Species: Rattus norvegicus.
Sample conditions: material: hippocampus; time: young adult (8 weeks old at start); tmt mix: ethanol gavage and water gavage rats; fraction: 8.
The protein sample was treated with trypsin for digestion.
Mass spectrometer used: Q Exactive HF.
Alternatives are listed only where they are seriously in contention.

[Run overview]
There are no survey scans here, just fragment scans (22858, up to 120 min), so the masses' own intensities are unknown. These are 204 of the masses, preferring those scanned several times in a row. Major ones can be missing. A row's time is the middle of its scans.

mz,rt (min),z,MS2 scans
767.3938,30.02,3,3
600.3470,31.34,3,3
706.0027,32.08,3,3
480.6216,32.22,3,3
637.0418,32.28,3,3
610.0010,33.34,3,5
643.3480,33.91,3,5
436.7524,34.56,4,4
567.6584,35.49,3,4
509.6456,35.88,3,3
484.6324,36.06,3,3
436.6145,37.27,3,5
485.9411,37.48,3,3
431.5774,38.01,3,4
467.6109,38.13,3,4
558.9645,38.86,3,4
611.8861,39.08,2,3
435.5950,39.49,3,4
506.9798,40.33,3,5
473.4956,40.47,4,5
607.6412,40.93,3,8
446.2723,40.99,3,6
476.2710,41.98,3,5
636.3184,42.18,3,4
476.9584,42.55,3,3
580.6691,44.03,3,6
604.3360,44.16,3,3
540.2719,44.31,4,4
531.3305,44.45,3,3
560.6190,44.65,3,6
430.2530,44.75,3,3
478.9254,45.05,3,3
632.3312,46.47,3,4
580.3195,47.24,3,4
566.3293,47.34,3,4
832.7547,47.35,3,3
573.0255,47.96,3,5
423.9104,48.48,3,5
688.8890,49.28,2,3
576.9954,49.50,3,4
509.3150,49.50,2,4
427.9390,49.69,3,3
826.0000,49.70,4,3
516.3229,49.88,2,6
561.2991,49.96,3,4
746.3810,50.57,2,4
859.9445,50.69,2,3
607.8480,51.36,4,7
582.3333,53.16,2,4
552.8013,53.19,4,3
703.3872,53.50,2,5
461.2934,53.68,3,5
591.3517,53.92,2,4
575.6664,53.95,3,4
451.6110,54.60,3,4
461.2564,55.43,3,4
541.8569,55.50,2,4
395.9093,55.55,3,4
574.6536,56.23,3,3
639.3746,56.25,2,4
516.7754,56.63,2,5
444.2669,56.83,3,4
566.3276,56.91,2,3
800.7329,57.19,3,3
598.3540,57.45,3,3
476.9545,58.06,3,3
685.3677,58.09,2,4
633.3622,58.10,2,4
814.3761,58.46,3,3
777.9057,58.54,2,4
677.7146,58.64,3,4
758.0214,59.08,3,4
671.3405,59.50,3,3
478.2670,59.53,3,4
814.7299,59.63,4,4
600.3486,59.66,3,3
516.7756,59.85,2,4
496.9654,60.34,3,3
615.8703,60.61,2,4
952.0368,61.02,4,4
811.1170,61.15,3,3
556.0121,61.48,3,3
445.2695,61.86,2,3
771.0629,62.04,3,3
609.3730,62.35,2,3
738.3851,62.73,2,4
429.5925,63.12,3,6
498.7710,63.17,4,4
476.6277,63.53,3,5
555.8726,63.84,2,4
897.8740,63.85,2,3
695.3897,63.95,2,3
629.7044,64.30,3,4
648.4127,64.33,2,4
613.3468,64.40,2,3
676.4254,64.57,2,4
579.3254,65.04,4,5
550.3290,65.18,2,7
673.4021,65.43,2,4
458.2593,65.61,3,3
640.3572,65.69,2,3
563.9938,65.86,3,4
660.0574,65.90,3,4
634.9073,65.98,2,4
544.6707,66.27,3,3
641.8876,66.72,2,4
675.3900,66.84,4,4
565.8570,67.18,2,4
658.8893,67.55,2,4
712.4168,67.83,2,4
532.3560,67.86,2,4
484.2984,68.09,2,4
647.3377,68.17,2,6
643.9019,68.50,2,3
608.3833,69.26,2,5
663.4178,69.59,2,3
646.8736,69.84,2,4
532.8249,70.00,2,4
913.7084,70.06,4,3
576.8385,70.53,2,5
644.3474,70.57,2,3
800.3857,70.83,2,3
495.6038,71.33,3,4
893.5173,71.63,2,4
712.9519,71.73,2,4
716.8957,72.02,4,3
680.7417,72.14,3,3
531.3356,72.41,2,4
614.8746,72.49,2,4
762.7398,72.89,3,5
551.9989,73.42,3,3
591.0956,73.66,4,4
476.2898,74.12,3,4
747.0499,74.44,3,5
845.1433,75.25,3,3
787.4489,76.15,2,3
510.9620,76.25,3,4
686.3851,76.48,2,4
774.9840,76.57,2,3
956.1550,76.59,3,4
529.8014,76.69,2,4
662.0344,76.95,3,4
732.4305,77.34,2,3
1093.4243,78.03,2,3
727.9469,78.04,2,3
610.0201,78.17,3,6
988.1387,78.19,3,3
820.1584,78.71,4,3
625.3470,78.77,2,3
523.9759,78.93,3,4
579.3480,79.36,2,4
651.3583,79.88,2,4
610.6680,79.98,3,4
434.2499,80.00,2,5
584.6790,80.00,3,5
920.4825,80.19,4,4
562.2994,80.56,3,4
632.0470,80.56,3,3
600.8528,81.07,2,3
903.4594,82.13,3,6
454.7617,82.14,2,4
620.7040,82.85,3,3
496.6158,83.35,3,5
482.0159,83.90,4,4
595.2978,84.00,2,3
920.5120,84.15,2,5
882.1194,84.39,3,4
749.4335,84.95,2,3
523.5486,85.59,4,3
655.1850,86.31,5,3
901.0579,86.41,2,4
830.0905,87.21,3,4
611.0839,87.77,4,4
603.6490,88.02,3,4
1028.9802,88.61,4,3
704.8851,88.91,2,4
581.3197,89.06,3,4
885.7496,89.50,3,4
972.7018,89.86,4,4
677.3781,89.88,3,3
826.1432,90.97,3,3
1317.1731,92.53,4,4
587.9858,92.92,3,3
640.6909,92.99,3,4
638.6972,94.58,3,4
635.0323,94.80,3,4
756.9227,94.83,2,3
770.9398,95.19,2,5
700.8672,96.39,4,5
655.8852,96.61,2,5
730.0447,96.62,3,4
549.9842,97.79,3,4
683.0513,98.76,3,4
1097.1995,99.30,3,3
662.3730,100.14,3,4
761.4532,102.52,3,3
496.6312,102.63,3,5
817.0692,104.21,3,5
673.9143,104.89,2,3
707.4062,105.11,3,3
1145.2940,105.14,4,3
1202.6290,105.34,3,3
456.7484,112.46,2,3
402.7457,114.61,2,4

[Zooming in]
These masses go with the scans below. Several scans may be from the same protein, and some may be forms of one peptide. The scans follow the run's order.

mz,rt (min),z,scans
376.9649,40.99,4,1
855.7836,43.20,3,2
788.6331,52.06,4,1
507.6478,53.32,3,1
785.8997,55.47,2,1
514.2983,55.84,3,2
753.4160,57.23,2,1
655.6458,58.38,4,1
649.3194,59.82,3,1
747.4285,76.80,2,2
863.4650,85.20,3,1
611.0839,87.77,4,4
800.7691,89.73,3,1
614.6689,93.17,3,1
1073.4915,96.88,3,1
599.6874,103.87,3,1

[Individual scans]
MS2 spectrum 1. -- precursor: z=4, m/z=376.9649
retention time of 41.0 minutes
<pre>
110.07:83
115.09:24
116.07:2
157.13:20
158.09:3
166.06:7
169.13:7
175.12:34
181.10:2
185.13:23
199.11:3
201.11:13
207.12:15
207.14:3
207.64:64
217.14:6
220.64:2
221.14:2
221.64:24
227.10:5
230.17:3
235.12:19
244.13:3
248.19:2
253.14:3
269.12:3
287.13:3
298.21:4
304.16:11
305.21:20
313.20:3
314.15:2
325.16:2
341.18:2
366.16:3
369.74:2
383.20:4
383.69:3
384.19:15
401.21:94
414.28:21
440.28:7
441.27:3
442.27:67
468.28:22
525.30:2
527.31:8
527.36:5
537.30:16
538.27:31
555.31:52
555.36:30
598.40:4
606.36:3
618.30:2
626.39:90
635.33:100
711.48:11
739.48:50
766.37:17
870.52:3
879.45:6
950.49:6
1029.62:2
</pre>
Matches:
  [TMTpro]-HLALMPHPER: 99%
Peaks accounted for:
* 110.07 = imm. H
* 157.13 = int LA-CO
* 158.09 = y_1-NH3
* 175.12 = y_1
* 185.13 = int LA
* 199.11 = int PE-CO
* 201.11 = y_3++
* 207.12 = int PH-CO
* 221.64 = b_1++
* 227.10 = int PE
* 235.12 = int PH
* 287.13 = y_2-NH3
* 298.21 = int LAL
* 304.16 = y_2
* 305.21 = intact tag
* 366.16 = int MPH
* 383.20 = y_3-H2O
* 383.69 = y_6++
* 384.19 = y_3-NH3
* 401.21 = y_3
* 414.28 = a_1
* 442.27 = b_1
* 527.36 = a_2
* 538.27 = y_4
* 555.36 = b_2
* 598.40 = a_3
* 618.30 = y_5-NH3
* 626.39 = b_3
* 635.33 = y_5
* 711.48 = a_4
* 739.48 = b_4
* 766.37 = y_6
* 870.52 = b_5
* 879.45 = y_7
* 950.49 = y_8

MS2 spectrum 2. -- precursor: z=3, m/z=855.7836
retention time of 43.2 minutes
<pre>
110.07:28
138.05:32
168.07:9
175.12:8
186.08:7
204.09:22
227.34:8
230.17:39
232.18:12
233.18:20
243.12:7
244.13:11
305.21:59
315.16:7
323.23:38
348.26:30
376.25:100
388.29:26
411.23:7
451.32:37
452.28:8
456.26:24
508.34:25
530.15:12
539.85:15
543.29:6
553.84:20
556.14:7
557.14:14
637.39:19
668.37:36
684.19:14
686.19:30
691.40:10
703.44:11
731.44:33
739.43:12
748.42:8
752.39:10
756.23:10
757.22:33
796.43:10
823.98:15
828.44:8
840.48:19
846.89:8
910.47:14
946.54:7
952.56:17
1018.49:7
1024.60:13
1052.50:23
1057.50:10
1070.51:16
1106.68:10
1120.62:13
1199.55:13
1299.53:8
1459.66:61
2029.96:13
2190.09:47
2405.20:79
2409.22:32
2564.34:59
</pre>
Matches:
  [TMTpro]-APGSGK[TMTpro]PYEC[Carbamidomethyl]NQC[Carbamidomethyl]GK[TMTpro]: 99%
Peaks accounted for:
* 305.21 = intact tag
* 348.26 = a_1
* 376.25 = b_1
* 451.32 = y_1
* 508.34 = y_2
* 553.84 = b_6++
* 668.37 = y_3
* 731.44 = int PGSGK[TMTpro]
* 748.42 = b_9++
* 796.43 = y_4
* 828.44 = b_10++
* 910.47 = y_5
* 1070.51 = y_6
* 1106.68 = b_6
* 1199.55 = y_7
* 1459.66 = y_9
* 2190.09 = y_14

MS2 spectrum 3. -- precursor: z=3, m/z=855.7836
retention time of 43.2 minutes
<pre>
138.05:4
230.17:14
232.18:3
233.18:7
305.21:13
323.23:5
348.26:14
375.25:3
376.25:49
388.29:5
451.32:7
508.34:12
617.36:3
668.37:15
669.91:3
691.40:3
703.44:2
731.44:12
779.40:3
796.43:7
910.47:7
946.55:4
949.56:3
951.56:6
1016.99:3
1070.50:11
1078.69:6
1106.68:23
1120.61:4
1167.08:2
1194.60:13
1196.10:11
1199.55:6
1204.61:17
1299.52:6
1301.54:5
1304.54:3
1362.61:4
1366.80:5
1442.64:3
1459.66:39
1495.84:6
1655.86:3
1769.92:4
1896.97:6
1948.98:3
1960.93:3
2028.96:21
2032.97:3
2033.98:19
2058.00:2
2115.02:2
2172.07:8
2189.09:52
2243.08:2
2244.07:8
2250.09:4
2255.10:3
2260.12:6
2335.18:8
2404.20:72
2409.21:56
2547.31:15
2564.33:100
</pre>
The same precursor as scan 2 and at about the same time. Recurring here: scan 2's y_1, y_2, y_3, y_4, y_5, y_6, y_7 and y_9.
Matches:
  [TMTpro]-APGSGK[TMTpro]PYEC[Carbamidomethyl]NQC[Carbamidomethyl]GK[TMTpro]: 99%
Peaks accounted for:
* 305.21 = intact tag
* 348.26 = a_1
* 376.25 = b_1
* 451.32 = y_1
* 508.34 = y_2
* 617.36 = b_4
* 668.37 = y_3
* 731.44 = int PGSGK[TMTpro]
* 779.40 = y_4-NH3
* 796.43 = y_4
* 910.47 = y_5
* 1070.50 = y_6
* 1078.69 = a_6
* 1106.68 = b_6
* 1199.55 = y_7
* 1362.61 = y_8
* 1366.80 = b_8
* 1442.64 = y_9-NH3
* 1459.66 = y_9
* 1495.84 = b_9
* 1655.86 = b_10
* 1769.92 = b_11
* 1948.98 = y_11
* 2058.00 = b_13
* 2115.02 = b_14
* 2172.07 = y_14-H2O

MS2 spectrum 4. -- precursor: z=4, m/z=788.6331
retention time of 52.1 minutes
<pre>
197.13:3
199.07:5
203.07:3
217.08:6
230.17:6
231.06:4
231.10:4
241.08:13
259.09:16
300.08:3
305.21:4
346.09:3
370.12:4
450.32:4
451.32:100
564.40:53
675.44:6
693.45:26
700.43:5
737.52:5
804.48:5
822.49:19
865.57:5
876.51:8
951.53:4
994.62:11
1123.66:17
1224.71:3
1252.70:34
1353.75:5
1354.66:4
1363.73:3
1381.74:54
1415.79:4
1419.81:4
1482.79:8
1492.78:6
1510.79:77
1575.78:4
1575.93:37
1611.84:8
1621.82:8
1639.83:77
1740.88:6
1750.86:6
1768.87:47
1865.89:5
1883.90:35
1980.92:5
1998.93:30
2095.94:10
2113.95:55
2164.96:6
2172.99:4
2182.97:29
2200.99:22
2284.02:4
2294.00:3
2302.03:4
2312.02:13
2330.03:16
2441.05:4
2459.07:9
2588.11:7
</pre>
Matches:
  [TMTpro]-K[TMTpro]GAEEEEEEEDDDSEEEIK[TMTpro]: 99%
Peaks accounted for:
* 199.07 = int SE-H2O
* 203.07 = int DS
* 217.08 = int SE
* 231.06 = int DD
* 231.10 = int EE-CO
* 241.08 = int EE-H2O
* 259.09 = int EE
* 305.21 = intact tag
* 346.09 = int DDD
* 451.32 = y_1
* 564.40 = y_2
* 675.44 = y_3-H2O
* 693.45 = y_3
* 737.52 = b_1
* 804.48 = y_4-H2O
* 822.49 = y_4
* 865.57 = b_3
* 951.53 = y_5
* 994.62 = b_4
* 1123.66 = b_5
* 1224.71 = a_6
* 1252.70 = b_6
* 1353.75 = a_7
* 1363.73 = b_7-H2O
* 1381.74 = b_7
* 1482.79 = a_8
* 1492.78 = b_8-H2O
* 1510.79 = b_8
* 1611.84 = a_9
* 1621.82 = b_9-H2O
* 1639.83 = b_9
* 1740.88 = a_10
* 1750.86 = b_10-H2O
* 1768.87 = b_10
* 1865.89 = b_11-H2O
* 1883.90 = b_11
* 1980.92 = b_12-H2O
* 1998.93 = b_12
* 2095.94 = b_13-H2O
* 2113.95 = b_13
* 2172.99 = a_14
* 2182.97 = b_14-H2O
* 2200.99 = b_14
* 2302.03 = a_15
* 2312.02 = b_15-H2O
* 2330.03 = b_15
* 2441.05 = b_16-H2O
* 2459.07 = b_16
* 2588.11 = b_17

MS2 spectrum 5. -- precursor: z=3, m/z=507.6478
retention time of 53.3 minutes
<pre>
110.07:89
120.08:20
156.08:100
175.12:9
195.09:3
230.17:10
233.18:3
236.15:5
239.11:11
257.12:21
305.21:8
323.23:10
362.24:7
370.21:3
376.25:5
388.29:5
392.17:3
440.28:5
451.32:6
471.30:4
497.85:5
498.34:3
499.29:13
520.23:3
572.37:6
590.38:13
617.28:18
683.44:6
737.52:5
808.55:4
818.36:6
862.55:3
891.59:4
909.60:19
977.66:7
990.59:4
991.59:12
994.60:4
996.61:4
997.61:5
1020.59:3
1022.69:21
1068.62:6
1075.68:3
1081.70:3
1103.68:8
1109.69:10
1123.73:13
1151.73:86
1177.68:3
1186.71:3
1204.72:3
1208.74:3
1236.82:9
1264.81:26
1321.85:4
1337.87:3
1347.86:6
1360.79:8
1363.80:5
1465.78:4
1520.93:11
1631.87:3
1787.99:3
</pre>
Matches:
  [TMTpro]-K[TMTpro]ATLELTH: 99%
Peaks accounted for:
* 110.07 = imm. H
* 156.08 = y_1
* 239.11 = y_2-H2O
* 257.12 = y_2
* 305.21 = intact tag
* 370.21 = y_3
* 683.44 = b_7++
* 737.52 = b_1
* 808.55 = b_2
* 891.59 = b_3-H2O
* 909.60 = b_3
* 1022.69 = b_4
* 1123.73 = a_5
* 1151.73 = b_5
* 1236.82 = a_6
* 1264.81 = b_6
* 1347.86 = b_7-H2O
* 1520.93 = precursor

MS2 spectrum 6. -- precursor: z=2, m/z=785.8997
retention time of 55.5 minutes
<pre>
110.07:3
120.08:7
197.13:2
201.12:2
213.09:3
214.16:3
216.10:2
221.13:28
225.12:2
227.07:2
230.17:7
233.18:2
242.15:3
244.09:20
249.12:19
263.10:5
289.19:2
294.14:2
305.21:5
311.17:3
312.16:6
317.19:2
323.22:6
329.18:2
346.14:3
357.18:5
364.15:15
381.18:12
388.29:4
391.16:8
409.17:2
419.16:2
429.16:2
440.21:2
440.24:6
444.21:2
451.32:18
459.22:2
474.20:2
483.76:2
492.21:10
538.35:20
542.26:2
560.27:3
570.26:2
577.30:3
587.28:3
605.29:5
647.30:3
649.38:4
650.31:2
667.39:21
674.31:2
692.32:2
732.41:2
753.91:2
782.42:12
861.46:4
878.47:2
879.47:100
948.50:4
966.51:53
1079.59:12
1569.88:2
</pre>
Matches:
  TFDQLSPDESK[TMTpro]: 99%
Peaks accounted for:
* 120.08 = imm. F
* 201.12 = int LS
* 213.09 = int PD
* 214.16 = int QL-CO
* 216.10 = int DQ-CO
* 221.13 = a_2
* 242.15 = int QL
* 244.09 = int DQ
* 249.12 = b_2
* 263.10 = int FD
* 305.21 = intact tag
* 311.17 = int QLS-H2O
* 329.18 = int QLS
* 346.14 = b_3-H2O
* 357.18 = int DQL
* 364.15 = b_3
* 391.16 = int FDQ
* 429.16 = int SPDE
* 440.24 = y_5++
* 444.21 = int DQLS
* 451.32 = y_1
* 474.20 = b_4-H2O
* 483.76 = y_6++
* 492.21 = b_4
* 538.35 = y_2
* 577.30 = a_5
* 587.28 = b_5-H2O
* 605.29 = b_5
* 649.38 = y_3-H2O
* 667.39 = y_3
* 674.31 = b_6-H2O
* 692.32 = b_6
* 782.42 = y_4
* 861.46 = y_5-H2O
* 879.47 = y_5
* 948.50 = y_6-H2O
* 966.51 = y_6
* 1079.59 = y_7

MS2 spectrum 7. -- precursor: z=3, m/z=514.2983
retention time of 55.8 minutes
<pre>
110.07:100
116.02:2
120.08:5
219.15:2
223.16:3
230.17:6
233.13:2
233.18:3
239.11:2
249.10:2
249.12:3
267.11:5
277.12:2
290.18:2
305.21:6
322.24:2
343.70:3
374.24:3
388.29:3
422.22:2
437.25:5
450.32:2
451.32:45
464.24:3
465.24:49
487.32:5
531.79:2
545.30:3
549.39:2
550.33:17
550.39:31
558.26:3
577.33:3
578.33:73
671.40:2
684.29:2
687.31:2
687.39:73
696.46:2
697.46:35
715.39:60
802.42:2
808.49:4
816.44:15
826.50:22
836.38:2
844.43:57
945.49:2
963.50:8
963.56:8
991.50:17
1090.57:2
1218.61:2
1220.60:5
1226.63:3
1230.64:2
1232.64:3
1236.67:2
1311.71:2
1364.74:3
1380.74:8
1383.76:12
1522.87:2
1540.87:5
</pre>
Matches:
  [TMTpro]-C[Carbamidomethyl]LHEFVK[TMTpro]: 99%
Peaks accounted for:
* 110.07 = imm. H
* 120.08 = imm. F
* 239.11 = int HE-CO
* 249.10 = int HE-H2O
* 249.12 = int EF-CO
* 267.11 = int HE
* 277.12 = int EF
* 305.21 = intact tag
* 437.25 = a_1
* 451.32 = y_1
* 465.24 = b_1
* 550.33 = a_2
* 550.39 = y_2
* 578.33 = b_2
* 687.39 = a_3
* 697.46 = y_3
* 715.39 = b_3
* 808.49 = y_4-H2O
* 816.44 = a_4
* 826.50 = y_4
* 844.43 = b_4
* 963.50 = a_5
* 963.56 = y_5
* 991.50 = b_5
* 1090.57 = b_6
* 1540.87 = precursor

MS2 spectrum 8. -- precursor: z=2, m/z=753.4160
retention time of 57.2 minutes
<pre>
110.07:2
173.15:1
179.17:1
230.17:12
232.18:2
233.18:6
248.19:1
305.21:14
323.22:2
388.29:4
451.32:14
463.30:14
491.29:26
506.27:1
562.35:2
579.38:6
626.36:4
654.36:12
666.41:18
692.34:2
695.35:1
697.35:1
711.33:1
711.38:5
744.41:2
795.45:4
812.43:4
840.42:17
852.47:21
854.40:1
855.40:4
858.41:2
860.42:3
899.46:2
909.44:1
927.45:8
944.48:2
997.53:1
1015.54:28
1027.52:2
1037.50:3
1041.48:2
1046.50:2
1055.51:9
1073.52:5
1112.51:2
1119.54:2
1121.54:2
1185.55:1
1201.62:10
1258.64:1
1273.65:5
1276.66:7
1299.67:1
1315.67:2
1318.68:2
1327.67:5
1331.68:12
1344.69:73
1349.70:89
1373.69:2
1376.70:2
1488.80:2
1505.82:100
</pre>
Matches:
  [TMTpro]-WYGESQK[TMTpro]: 99%
Peaks accounted for:
* 305.21 = intact tag
* 451.32 = y_1
* 463.30 = a_1
* 491.29 = b_1
* 562.35 = y_2-NH3
* 579.38 = y_2
* 626.36 = a_2
* 654.36 = b_2
* 666.41 = y_3
* 711.38 = b_3
* 744.41 = precursor-H2O++
* 795.45 = y_4
* 812.43 = a_4
* 840.42 = b_4
* 852.47 = y_5
* 899.46 = a_5
* 909.44 = b_5-H2O
* 927.45 = b_5
* 997.53 = y_6-H2O
* 1015.54 = y_6
* 1027.52 = a_6
* 1037.50 = b_6-H2O
* 1055.51 = b_6
* 1505.82 = precursor

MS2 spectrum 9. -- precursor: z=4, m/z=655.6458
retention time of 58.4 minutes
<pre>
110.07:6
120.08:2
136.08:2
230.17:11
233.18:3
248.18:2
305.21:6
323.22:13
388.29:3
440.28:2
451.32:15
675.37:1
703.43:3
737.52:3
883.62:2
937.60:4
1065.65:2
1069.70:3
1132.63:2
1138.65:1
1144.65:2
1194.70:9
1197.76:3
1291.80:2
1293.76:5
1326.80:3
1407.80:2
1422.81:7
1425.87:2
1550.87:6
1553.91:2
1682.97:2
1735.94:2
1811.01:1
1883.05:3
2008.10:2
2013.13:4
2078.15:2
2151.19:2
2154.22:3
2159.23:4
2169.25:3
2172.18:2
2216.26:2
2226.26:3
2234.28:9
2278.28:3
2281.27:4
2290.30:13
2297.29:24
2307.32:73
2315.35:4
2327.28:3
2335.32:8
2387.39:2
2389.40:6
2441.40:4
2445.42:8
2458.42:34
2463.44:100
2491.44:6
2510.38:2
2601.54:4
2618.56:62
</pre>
Matches:
  [TMTpro]-K[TMTpro]AEQEVEQWK[TMTpro]K[TMTpro]: 90%
Peaks accounted for:
* 305.21 = intact tag
* 451.32 = y_1
* 737.52 = b_1
* 883.62 = y_2
* 937.60 = b_3
* 1065.65 = b_4
* 1069.70 = y_3
* 1194.70 = b_5
* 1197.76 = y_4
* 1293.76 = b_6
* 1326.80 = y_5
* 1422.81 = b_7
* 1425.87 = y_6
* 1550.87 = b_8
* 1682.97 = y_8
* 1883.05 = y_10
* 2169.25 = b_10

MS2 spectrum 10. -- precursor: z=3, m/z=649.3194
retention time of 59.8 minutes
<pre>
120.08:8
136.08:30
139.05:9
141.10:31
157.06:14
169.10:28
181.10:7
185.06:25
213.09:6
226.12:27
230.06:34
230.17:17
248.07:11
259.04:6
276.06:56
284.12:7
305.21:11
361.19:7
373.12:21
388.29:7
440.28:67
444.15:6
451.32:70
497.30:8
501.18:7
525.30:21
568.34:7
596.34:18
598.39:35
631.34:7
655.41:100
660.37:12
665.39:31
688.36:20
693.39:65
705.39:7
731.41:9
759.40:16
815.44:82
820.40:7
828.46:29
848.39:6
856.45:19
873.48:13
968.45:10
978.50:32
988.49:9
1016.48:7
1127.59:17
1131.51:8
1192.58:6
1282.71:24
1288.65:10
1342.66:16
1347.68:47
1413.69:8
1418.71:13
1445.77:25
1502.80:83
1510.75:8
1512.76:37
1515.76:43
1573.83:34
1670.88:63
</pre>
Matches:
  [TMTpro]-C[Carbamidomethyl]DPAGYYC[Carbamidomethyl]GFK[TMTpro]: 99%
Peaks accounted for:
* 120.08 = imm. F
* 136.08 = imm. Y
* 226.12 = int PAG
* 284.12 = int DPA
* 305.21 = intact tag
* 451.32 = y_1
* 598.39 = y_2
* 655.41 = y_3
* 815.44 = y_4
* 968.45 = b_6
* 978.50 = y_5
* 1131.51 = b_7

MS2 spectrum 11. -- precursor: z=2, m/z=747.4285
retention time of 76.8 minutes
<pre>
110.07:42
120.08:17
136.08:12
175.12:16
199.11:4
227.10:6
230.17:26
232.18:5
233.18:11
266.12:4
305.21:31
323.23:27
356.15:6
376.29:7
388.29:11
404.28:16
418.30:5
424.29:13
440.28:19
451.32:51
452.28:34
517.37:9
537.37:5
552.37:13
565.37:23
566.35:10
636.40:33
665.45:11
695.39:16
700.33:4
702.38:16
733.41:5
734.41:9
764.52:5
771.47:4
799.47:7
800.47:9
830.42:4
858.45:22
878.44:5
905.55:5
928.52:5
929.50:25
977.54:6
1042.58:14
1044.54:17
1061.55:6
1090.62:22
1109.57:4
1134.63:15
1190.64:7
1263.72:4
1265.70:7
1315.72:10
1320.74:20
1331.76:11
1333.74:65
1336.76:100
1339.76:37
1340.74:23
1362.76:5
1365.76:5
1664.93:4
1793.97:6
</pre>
Matches:
  [TMTpro]-FLAYEDK[TMTpro]: 99%
Peaks accounted for:
* 120.08 = imm. F
* 136.08 = imm. Y
* 305.21 = intact tag
* 424.29 = a_1
* 451.32 = y_1
* 452.28 = b_1
* 537.37 = a_2
* 565.37 = b_2
* 566.35 = y_2
* 636.40 = b_3
* 695.39 = y_3
* 771.47 = a_4
* 799.47 = b_4
* 858.45 = y_4
* 928.52 = b_5
* 929.50 = y_5
* 1042.58 = y_6

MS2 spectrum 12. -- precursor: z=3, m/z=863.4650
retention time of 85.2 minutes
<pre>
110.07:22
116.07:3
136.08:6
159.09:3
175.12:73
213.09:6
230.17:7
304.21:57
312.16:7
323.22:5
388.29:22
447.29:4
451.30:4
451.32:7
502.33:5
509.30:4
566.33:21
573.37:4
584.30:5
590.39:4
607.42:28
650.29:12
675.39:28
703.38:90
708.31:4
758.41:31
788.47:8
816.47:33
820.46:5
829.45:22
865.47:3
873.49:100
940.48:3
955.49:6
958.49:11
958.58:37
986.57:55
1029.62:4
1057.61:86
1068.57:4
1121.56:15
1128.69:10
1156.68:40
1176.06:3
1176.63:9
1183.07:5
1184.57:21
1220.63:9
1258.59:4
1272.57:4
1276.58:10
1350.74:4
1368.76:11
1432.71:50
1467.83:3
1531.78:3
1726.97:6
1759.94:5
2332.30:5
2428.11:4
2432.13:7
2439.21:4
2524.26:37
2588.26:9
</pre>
Matches:
  [TMTpro]-GFGHIGIAVPDVYEAC[Trioxidation]K[TMTpro]R: 90%
Peaks accounted for:
* 110.07 = imm. H
* 136.08 = imm. Y
* 175.12 = y_1
* 213.09 = int PD
* 304.21 = y_2++
* 312.16 = int VPD
* 509.30 = b_2
* 566.33 = b_3
* 584.30 = int C[Trioxidation]K[TMTpro]
* 590.39 = y_2-NH3
* 607.42 = y_2
* 675.39 = a_4
* 703.38 = b_4
* 758.41 = y_3
* 788.47 = a_5
* 816.47 = b_5
* 829.45 = y_4
* 873.49 = b_6
* 940.48 = y_5-H2O
* 958.49 = y_5
* 958.58 = a_7
* 986.57 = b_7
* 1029.62 = a_8
* 1057.61 = b_8
* 1121.56 = y_6
* 1128.69 = a_9
* 1156.68 = b_9
* 1220.63 = y_7
* 1350.74 = b_11-H2O
* 1368.76 = b_11
* 1432.71 = y_9
* 1467.83 = b_12
* 1531.78 = y_10
* 1759.94 = b_14

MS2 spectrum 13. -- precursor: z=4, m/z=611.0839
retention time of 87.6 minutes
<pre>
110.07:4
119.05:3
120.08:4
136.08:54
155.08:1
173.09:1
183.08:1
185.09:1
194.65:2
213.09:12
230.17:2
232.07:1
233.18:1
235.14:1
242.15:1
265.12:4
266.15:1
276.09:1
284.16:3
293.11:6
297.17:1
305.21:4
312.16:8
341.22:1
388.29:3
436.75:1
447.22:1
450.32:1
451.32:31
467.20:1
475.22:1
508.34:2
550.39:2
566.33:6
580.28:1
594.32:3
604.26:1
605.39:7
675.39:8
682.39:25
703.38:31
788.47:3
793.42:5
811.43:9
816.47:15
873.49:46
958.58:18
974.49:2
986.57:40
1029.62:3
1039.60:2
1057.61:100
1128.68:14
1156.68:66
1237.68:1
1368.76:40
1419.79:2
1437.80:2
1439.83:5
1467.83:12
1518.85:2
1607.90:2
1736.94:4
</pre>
Against scan 12, this peptide measures about 147.07 Da lighter. Shared peaks include scan 12's b_4, b_5, b_6, b_7, b_8, b_9, b_11 and b_12. Moved by the same mass: scan 12's y_4 to 682.39 (y_3 here), y_5 to 811.43 (y_4 here), y_6 to 974.49 (y_5 here).
Matches:
  [TMTpro]-GFGHIGIAVPDVYEAC[Carbamidomethyl]K[TMTpro]: 99%
Peaks accounted for:
* 110.07 = imm. H
* 120.08 = imm. F
* 136.08 = imm. Y
* 185.09 = int PD-CO
* 213.09 = int PD
* 232.07 = int AC[Carbamidomethyl]
* 242.15 = int GIA
* 265.12 = int YE-CO
* 293.11 = int YE
* 305.21 = intact tag
* 312.16 = int VPD
* 341.22 = int GIAV
* 451.32 = y_1
* 475.22 = int PDVY
* 566.33 = b_3
* 594.32 = y_2-NH3
* 604.26 = int PDVYE
* 675.39 = a_4
* 682.39 = y_3
* 703.38 = b_4
* 788.47 = a_5
* 793.42 = y_4-H2O
* 811.43 = y_4
* 816.47 = b_5
* 873.49 = b_6
* 958.58 = a_7
* 974.49 = y_5
* 986.57 = b_7
* 1029.62 = a_8
* 1039.60 = b_8-H2O
* 1057.61 = b_8
* 1128.68 = a_9
* 1156.68 = b_9
* 1368.76 = b_11
* 1439.83 = a_12
* 1467.83 = b_12

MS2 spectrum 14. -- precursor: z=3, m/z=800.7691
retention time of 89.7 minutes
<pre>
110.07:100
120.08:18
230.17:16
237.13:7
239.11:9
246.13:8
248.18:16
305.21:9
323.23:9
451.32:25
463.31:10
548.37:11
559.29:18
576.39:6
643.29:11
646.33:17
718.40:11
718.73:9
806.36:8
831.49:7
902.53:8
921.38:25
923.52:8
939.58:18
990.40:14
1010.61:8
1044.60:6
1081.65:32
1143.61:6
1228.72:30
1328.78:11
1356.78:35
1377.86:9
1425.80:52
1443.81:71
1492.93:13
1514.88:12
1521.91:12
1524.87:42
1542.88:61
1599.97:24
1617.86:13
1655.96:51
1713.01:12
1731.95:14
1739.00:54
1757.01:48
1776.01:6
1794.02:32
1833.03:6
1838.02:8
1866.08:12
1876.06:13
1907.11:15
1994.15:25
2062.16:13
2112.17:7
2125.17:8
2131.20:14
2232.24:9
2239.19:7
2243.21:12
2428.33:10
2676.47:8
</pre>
Matches:
  [TMTpro]-SK[TMTpro]DAAFQSVLTHVC[Carbamidomethyl]LD isolated at M+1: 99%
Peaks accounted for:
* 110.07 = imm. H
* 120.08 = imm. F
* 237.13 = int HV
* 239.11 = int TH
* 305.21 = intact tag
* 643.29 = y_5
* 939.58 = b_3
* 1010.61 = b_4
* 1081.65 = b_5
* 1228.72 = b_6
* 1328.78 = a_7
* 1356.78 = b_7
* 1425.80 = b_8-H2O
* 1443.81 = b_8
* 1514.88 = a_9
* 1524.87 = b_9-H2O
* 1542.88 = b_9
* 1655.96 = b_10
* 1739.00 = b_11-H2O
* 1757.01 = b_11
* 1876.06 = b_12-H2O

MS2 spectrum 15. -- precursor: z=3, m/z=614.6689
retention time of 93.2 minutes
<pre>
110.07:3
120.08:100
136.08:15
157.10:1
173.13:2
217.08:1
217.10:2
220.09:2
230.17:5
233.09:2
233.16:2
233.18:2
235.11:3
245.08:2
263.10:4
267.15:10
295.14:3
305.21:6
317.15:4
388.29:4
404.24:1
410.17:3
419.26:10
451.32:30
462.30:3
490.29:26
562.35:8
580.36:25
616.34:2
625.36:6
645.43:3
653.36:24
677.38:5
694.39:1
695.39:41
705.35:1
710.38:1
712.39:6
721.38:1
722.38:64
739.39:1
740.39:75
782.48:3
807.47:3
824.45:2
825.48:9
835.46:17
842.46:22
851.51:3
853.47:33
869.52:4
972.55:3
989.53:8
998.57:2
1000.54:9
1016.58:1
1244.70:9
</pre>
Matches:
  [TMTpro]-NAYSIFFDEK[TMTpro]: 99%
Peaks accounted for:
* 120.08 = imm. F
* 136.08 = imm. Y
* 217.08 = int DE-CO
* 235.11 = int AY
* 245.08 = int DE
* 263.10 = int FD
* 267.15 = int FF-CO
* 295.14 = int FF
* 305.21 = intact tag
* 410.17 = int FFD
* 419.26 = b_1
* 451.32 = y_1
* 462.30 = a_2
* 490.29 = b_2
* 562.35 = y_2-H2O
* 580.36 = y_2
* 625.36 = a_3
* 653.36 = b_3
* 677.38 = y_3-H2O
* 695.39 = y_3
* 712.39 = a_4
* 722.38 = b_4-H2O
* 740.39 = b_4
* 824.45 = y_4-H2O
* 825.48 = a_5
* 835.46 = b_5-H2O
* 842.46 = y_4
* 853.47 = b_5
* 972.55 = a_6
* 989.53 = y_5
* 1000.54 = b_6

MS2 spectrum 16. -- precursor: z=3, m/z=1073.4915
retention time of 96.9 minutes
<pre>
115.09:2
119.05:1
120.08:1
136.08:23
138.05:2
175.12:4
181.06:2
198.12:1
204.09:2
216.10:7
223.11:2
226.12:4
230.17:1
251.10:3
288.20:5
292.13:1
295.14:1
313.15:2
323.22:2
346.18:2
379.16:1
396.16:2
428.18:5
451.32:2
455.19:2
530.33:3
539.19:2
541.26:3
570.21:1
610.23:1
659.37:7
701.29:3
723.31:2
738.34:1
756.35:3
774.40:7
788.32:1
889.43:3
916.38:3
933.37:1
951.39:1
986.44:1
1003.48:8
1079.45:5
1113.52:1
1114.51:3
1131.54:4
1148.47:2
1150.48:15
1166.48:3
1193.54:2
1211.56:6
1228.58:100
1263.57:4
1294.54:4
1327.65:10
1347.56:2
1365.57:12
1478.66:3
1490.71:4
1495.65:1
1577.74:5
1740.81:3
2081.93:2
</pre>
Matches:
  SQPSQDLC[Carbamidomethyl]SYQALYSYVPQNDDELELR: 99%
Peaks accounted for:
* 136.08 = imm. Y
* 175.12 = y_1
* 198.12 = int QP-CO
* 216.10 = b_2
* 223.11 = int SY-CO
* 226.12 = int QP
* 251.10 = int SY
* 288.20 = y_2
* 292.13 = int YQ
* 295.14 = b_3-H2O
* 313.15 = b_3
* 379.16 = int SYQ
* 428.18 = int PSQD
* 455.19 = int PQND
* 530.33 = y_4
* 539.19 = int C[Carbamidomethyl]SYQ
* 541.26 = int PSQDL
* 570.21 = int PQNDD
* 659.37 = y_5
* 701.29 = int PSQDLC[Carbamidomethyl]
* 738.34 = b_7-H2O
* 756.35 = b_7
* 774.40 = y_6
* 889.43 = y_7
* 916.38 = b_8
* 986.44 = y_8-NH3
* 1003.48 = y_8
* 1113.52 = y_9-H2O
* 1114.51 = y_9-NH3
* 1131.54 = y_9
* 1148.47 = b_10-H2O
* 1166.48 = b_10
* 1211.56 = y_10-NH3
* 1228.58 = y_10
* 1294.54 = b_11
* 1327.65 = y_11
* 1347.56 = b_12-H2O
* 1365.57 = b_12
* 1478.66 = b_13
* 1490.71 = y_12
* 1577.74 = y_13
* 1740.81 = y_14

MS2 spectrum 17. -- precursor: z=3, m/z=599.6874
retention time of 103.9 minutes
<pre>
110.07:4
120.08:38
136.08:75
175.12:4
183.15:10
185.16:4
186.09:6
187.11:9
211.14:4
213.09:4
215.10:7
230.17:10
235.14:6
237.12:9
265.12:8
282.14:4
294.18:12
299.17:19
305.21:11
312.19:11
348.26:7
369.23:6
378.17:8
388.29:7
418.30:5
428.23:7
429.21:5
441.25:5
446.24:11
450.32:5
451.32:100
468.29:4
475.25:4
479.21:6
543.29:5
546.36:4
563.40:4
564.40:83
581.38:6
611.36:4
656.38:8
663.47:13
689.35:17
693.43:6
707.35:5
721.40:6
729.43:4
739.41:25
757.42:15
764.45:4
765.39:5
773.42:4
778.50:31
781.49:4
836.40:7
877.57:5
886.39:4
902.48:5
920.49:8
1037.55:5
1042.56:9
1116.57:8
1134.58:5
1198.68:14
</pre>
Matches:
  QGIFPITYVDVLK[TMTpro]: 99%
Peaks accounted for:
* 120.08 = imm. F
* 136.08 = imm. Y
* 183.15 = int PI-CO
* 186.09 = b_2
* 187.11 = int VD-CO
* 211.14 = int PI
* 215.10 = int VD
* 237.12 = int TY-CO
* 265.12 = int TY
* 282.14 = b_3-NH3
* 294.18 = int PIT-H2O
* 299.17 = b_3
* 305.21 = intact tag
* 312.19 = int PIT
* 378.17 = int YVD
* 428.23 = b_4-H2O
* 429.21 = b_4-NH3
* 446.24 = b_4
* 451.32 = y_1
* 475.25 = int PITY
* 479.21 = int TYVD
* 543.29 = b_5
* 564.40 = y_2
* 656.38 = b_6
* 663.47 = y_3
* 689.35 = int PITYVD
* 729.43 = a_7
* 739.41 = b_7-H2O
* 757.42 = b_7
* 778.50 = y_4
* 877.57 = y_5
* 902.48 = b_8-H2O
* 920.49 = b_8
* 1116.57 = b_10-H2O
* 1134.58 = b_10

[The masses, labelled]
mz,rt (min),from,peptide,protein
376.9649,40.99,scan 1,[TMTpro]-HLALMPHPER,Pfas
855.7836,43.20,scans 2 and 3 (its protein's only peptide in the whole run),[TMTpro]-APGSGK[TMTpro]PYEC[Carbamidomethyl]NQC[Carbamidomethyl]GK[TMTpro],Zfp37 (rests on one peptide)
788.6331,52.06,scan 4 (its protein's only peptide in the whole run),[TMTpro]-K[TMTpro]GAEEEEEEEDDDSEEEIK[TMTpro],Dmtn (rests on one peptide)
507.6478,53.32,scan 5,[TMTpro]-K[TMTpro]ATLELTH,Glo1
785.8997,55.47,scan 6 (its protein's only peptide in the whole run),TFDQLSPDESK[TMTpro],Rcn1 (rests on one peptide)
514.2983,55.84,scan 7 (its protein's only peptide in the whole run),[TMTpro]-C[Carbamidomethyl]LHEFVK[TMTpro],Sh3glb2 (rests on one peptide)
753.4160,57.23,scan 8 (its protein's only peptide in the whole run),[TMTpro]-WYGESQK[TMTpro],Atad1 (rests on one peptide)
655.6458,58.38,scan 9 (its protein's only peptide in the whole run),[TMTpro]-K[TMTpro]AEQEVEQWK[TMTpro]K[TMTpro],Fmnl1 (rests on one peptide)
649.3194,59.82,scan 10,[TMTpro]-C[Carbamidomethyl]DPAGYYC[Carbamidomethyl]GFK[TMTpro],Psma6
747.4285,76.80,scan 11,[TMTpro]-FLAYEDK[TMTpro],Glo1
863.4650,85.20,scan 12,[TMTpro]-GFGHIGIAVPDVYEAC[Trioxidation]K[TMTpro]R,Glo1
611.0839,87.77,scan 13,[TMTpro]-GFGHIGIAVPDVYEAC[Carbamidomethyl]K[TMTpro],Glo1
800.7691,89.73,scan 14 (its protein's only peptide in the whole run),[TMTpro]-SK[TMTpro]DAAFQSVLTHVC[Carbamidomethyl]LD isolated at M+1,Atad1 (rests on one peptide)
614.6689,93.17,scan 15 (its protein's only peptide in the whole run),[TMTpro]-NAYSIFFDEK[TMTpro],Syt12 (rests on one peptide)
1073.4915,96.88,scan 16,SQPSQDLC[Carbamidomethyl]SYQALYSYVPQNDDELELR,Sorbs1
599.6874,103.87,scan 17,QGIFPITYVDVLK[TMTpro],Sorbs1

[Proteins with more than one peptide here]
- Scans 5, 11, 12 and 13: 4 peptides of Lactoylglutathione lyase (Glo1, Q6P7Q4). These scans cover residues 72-78, 96-103 and 124-141 of its 184 residues.
- Scans 8 and 14: 2 peptides of Outer mitochondrial transmembrane helix translocase (Atad1, Q505J9). These scans cover residues 166-172 and 346-361 of its 361 residues.
- Scans 16 and 17: 2 peptides of Sorbin and SH3 domain containing 1 (Sorbs1, A0ABK0LDC1). These scans cover residues 1233-1245 and 1558-1584 of its 1623 residues.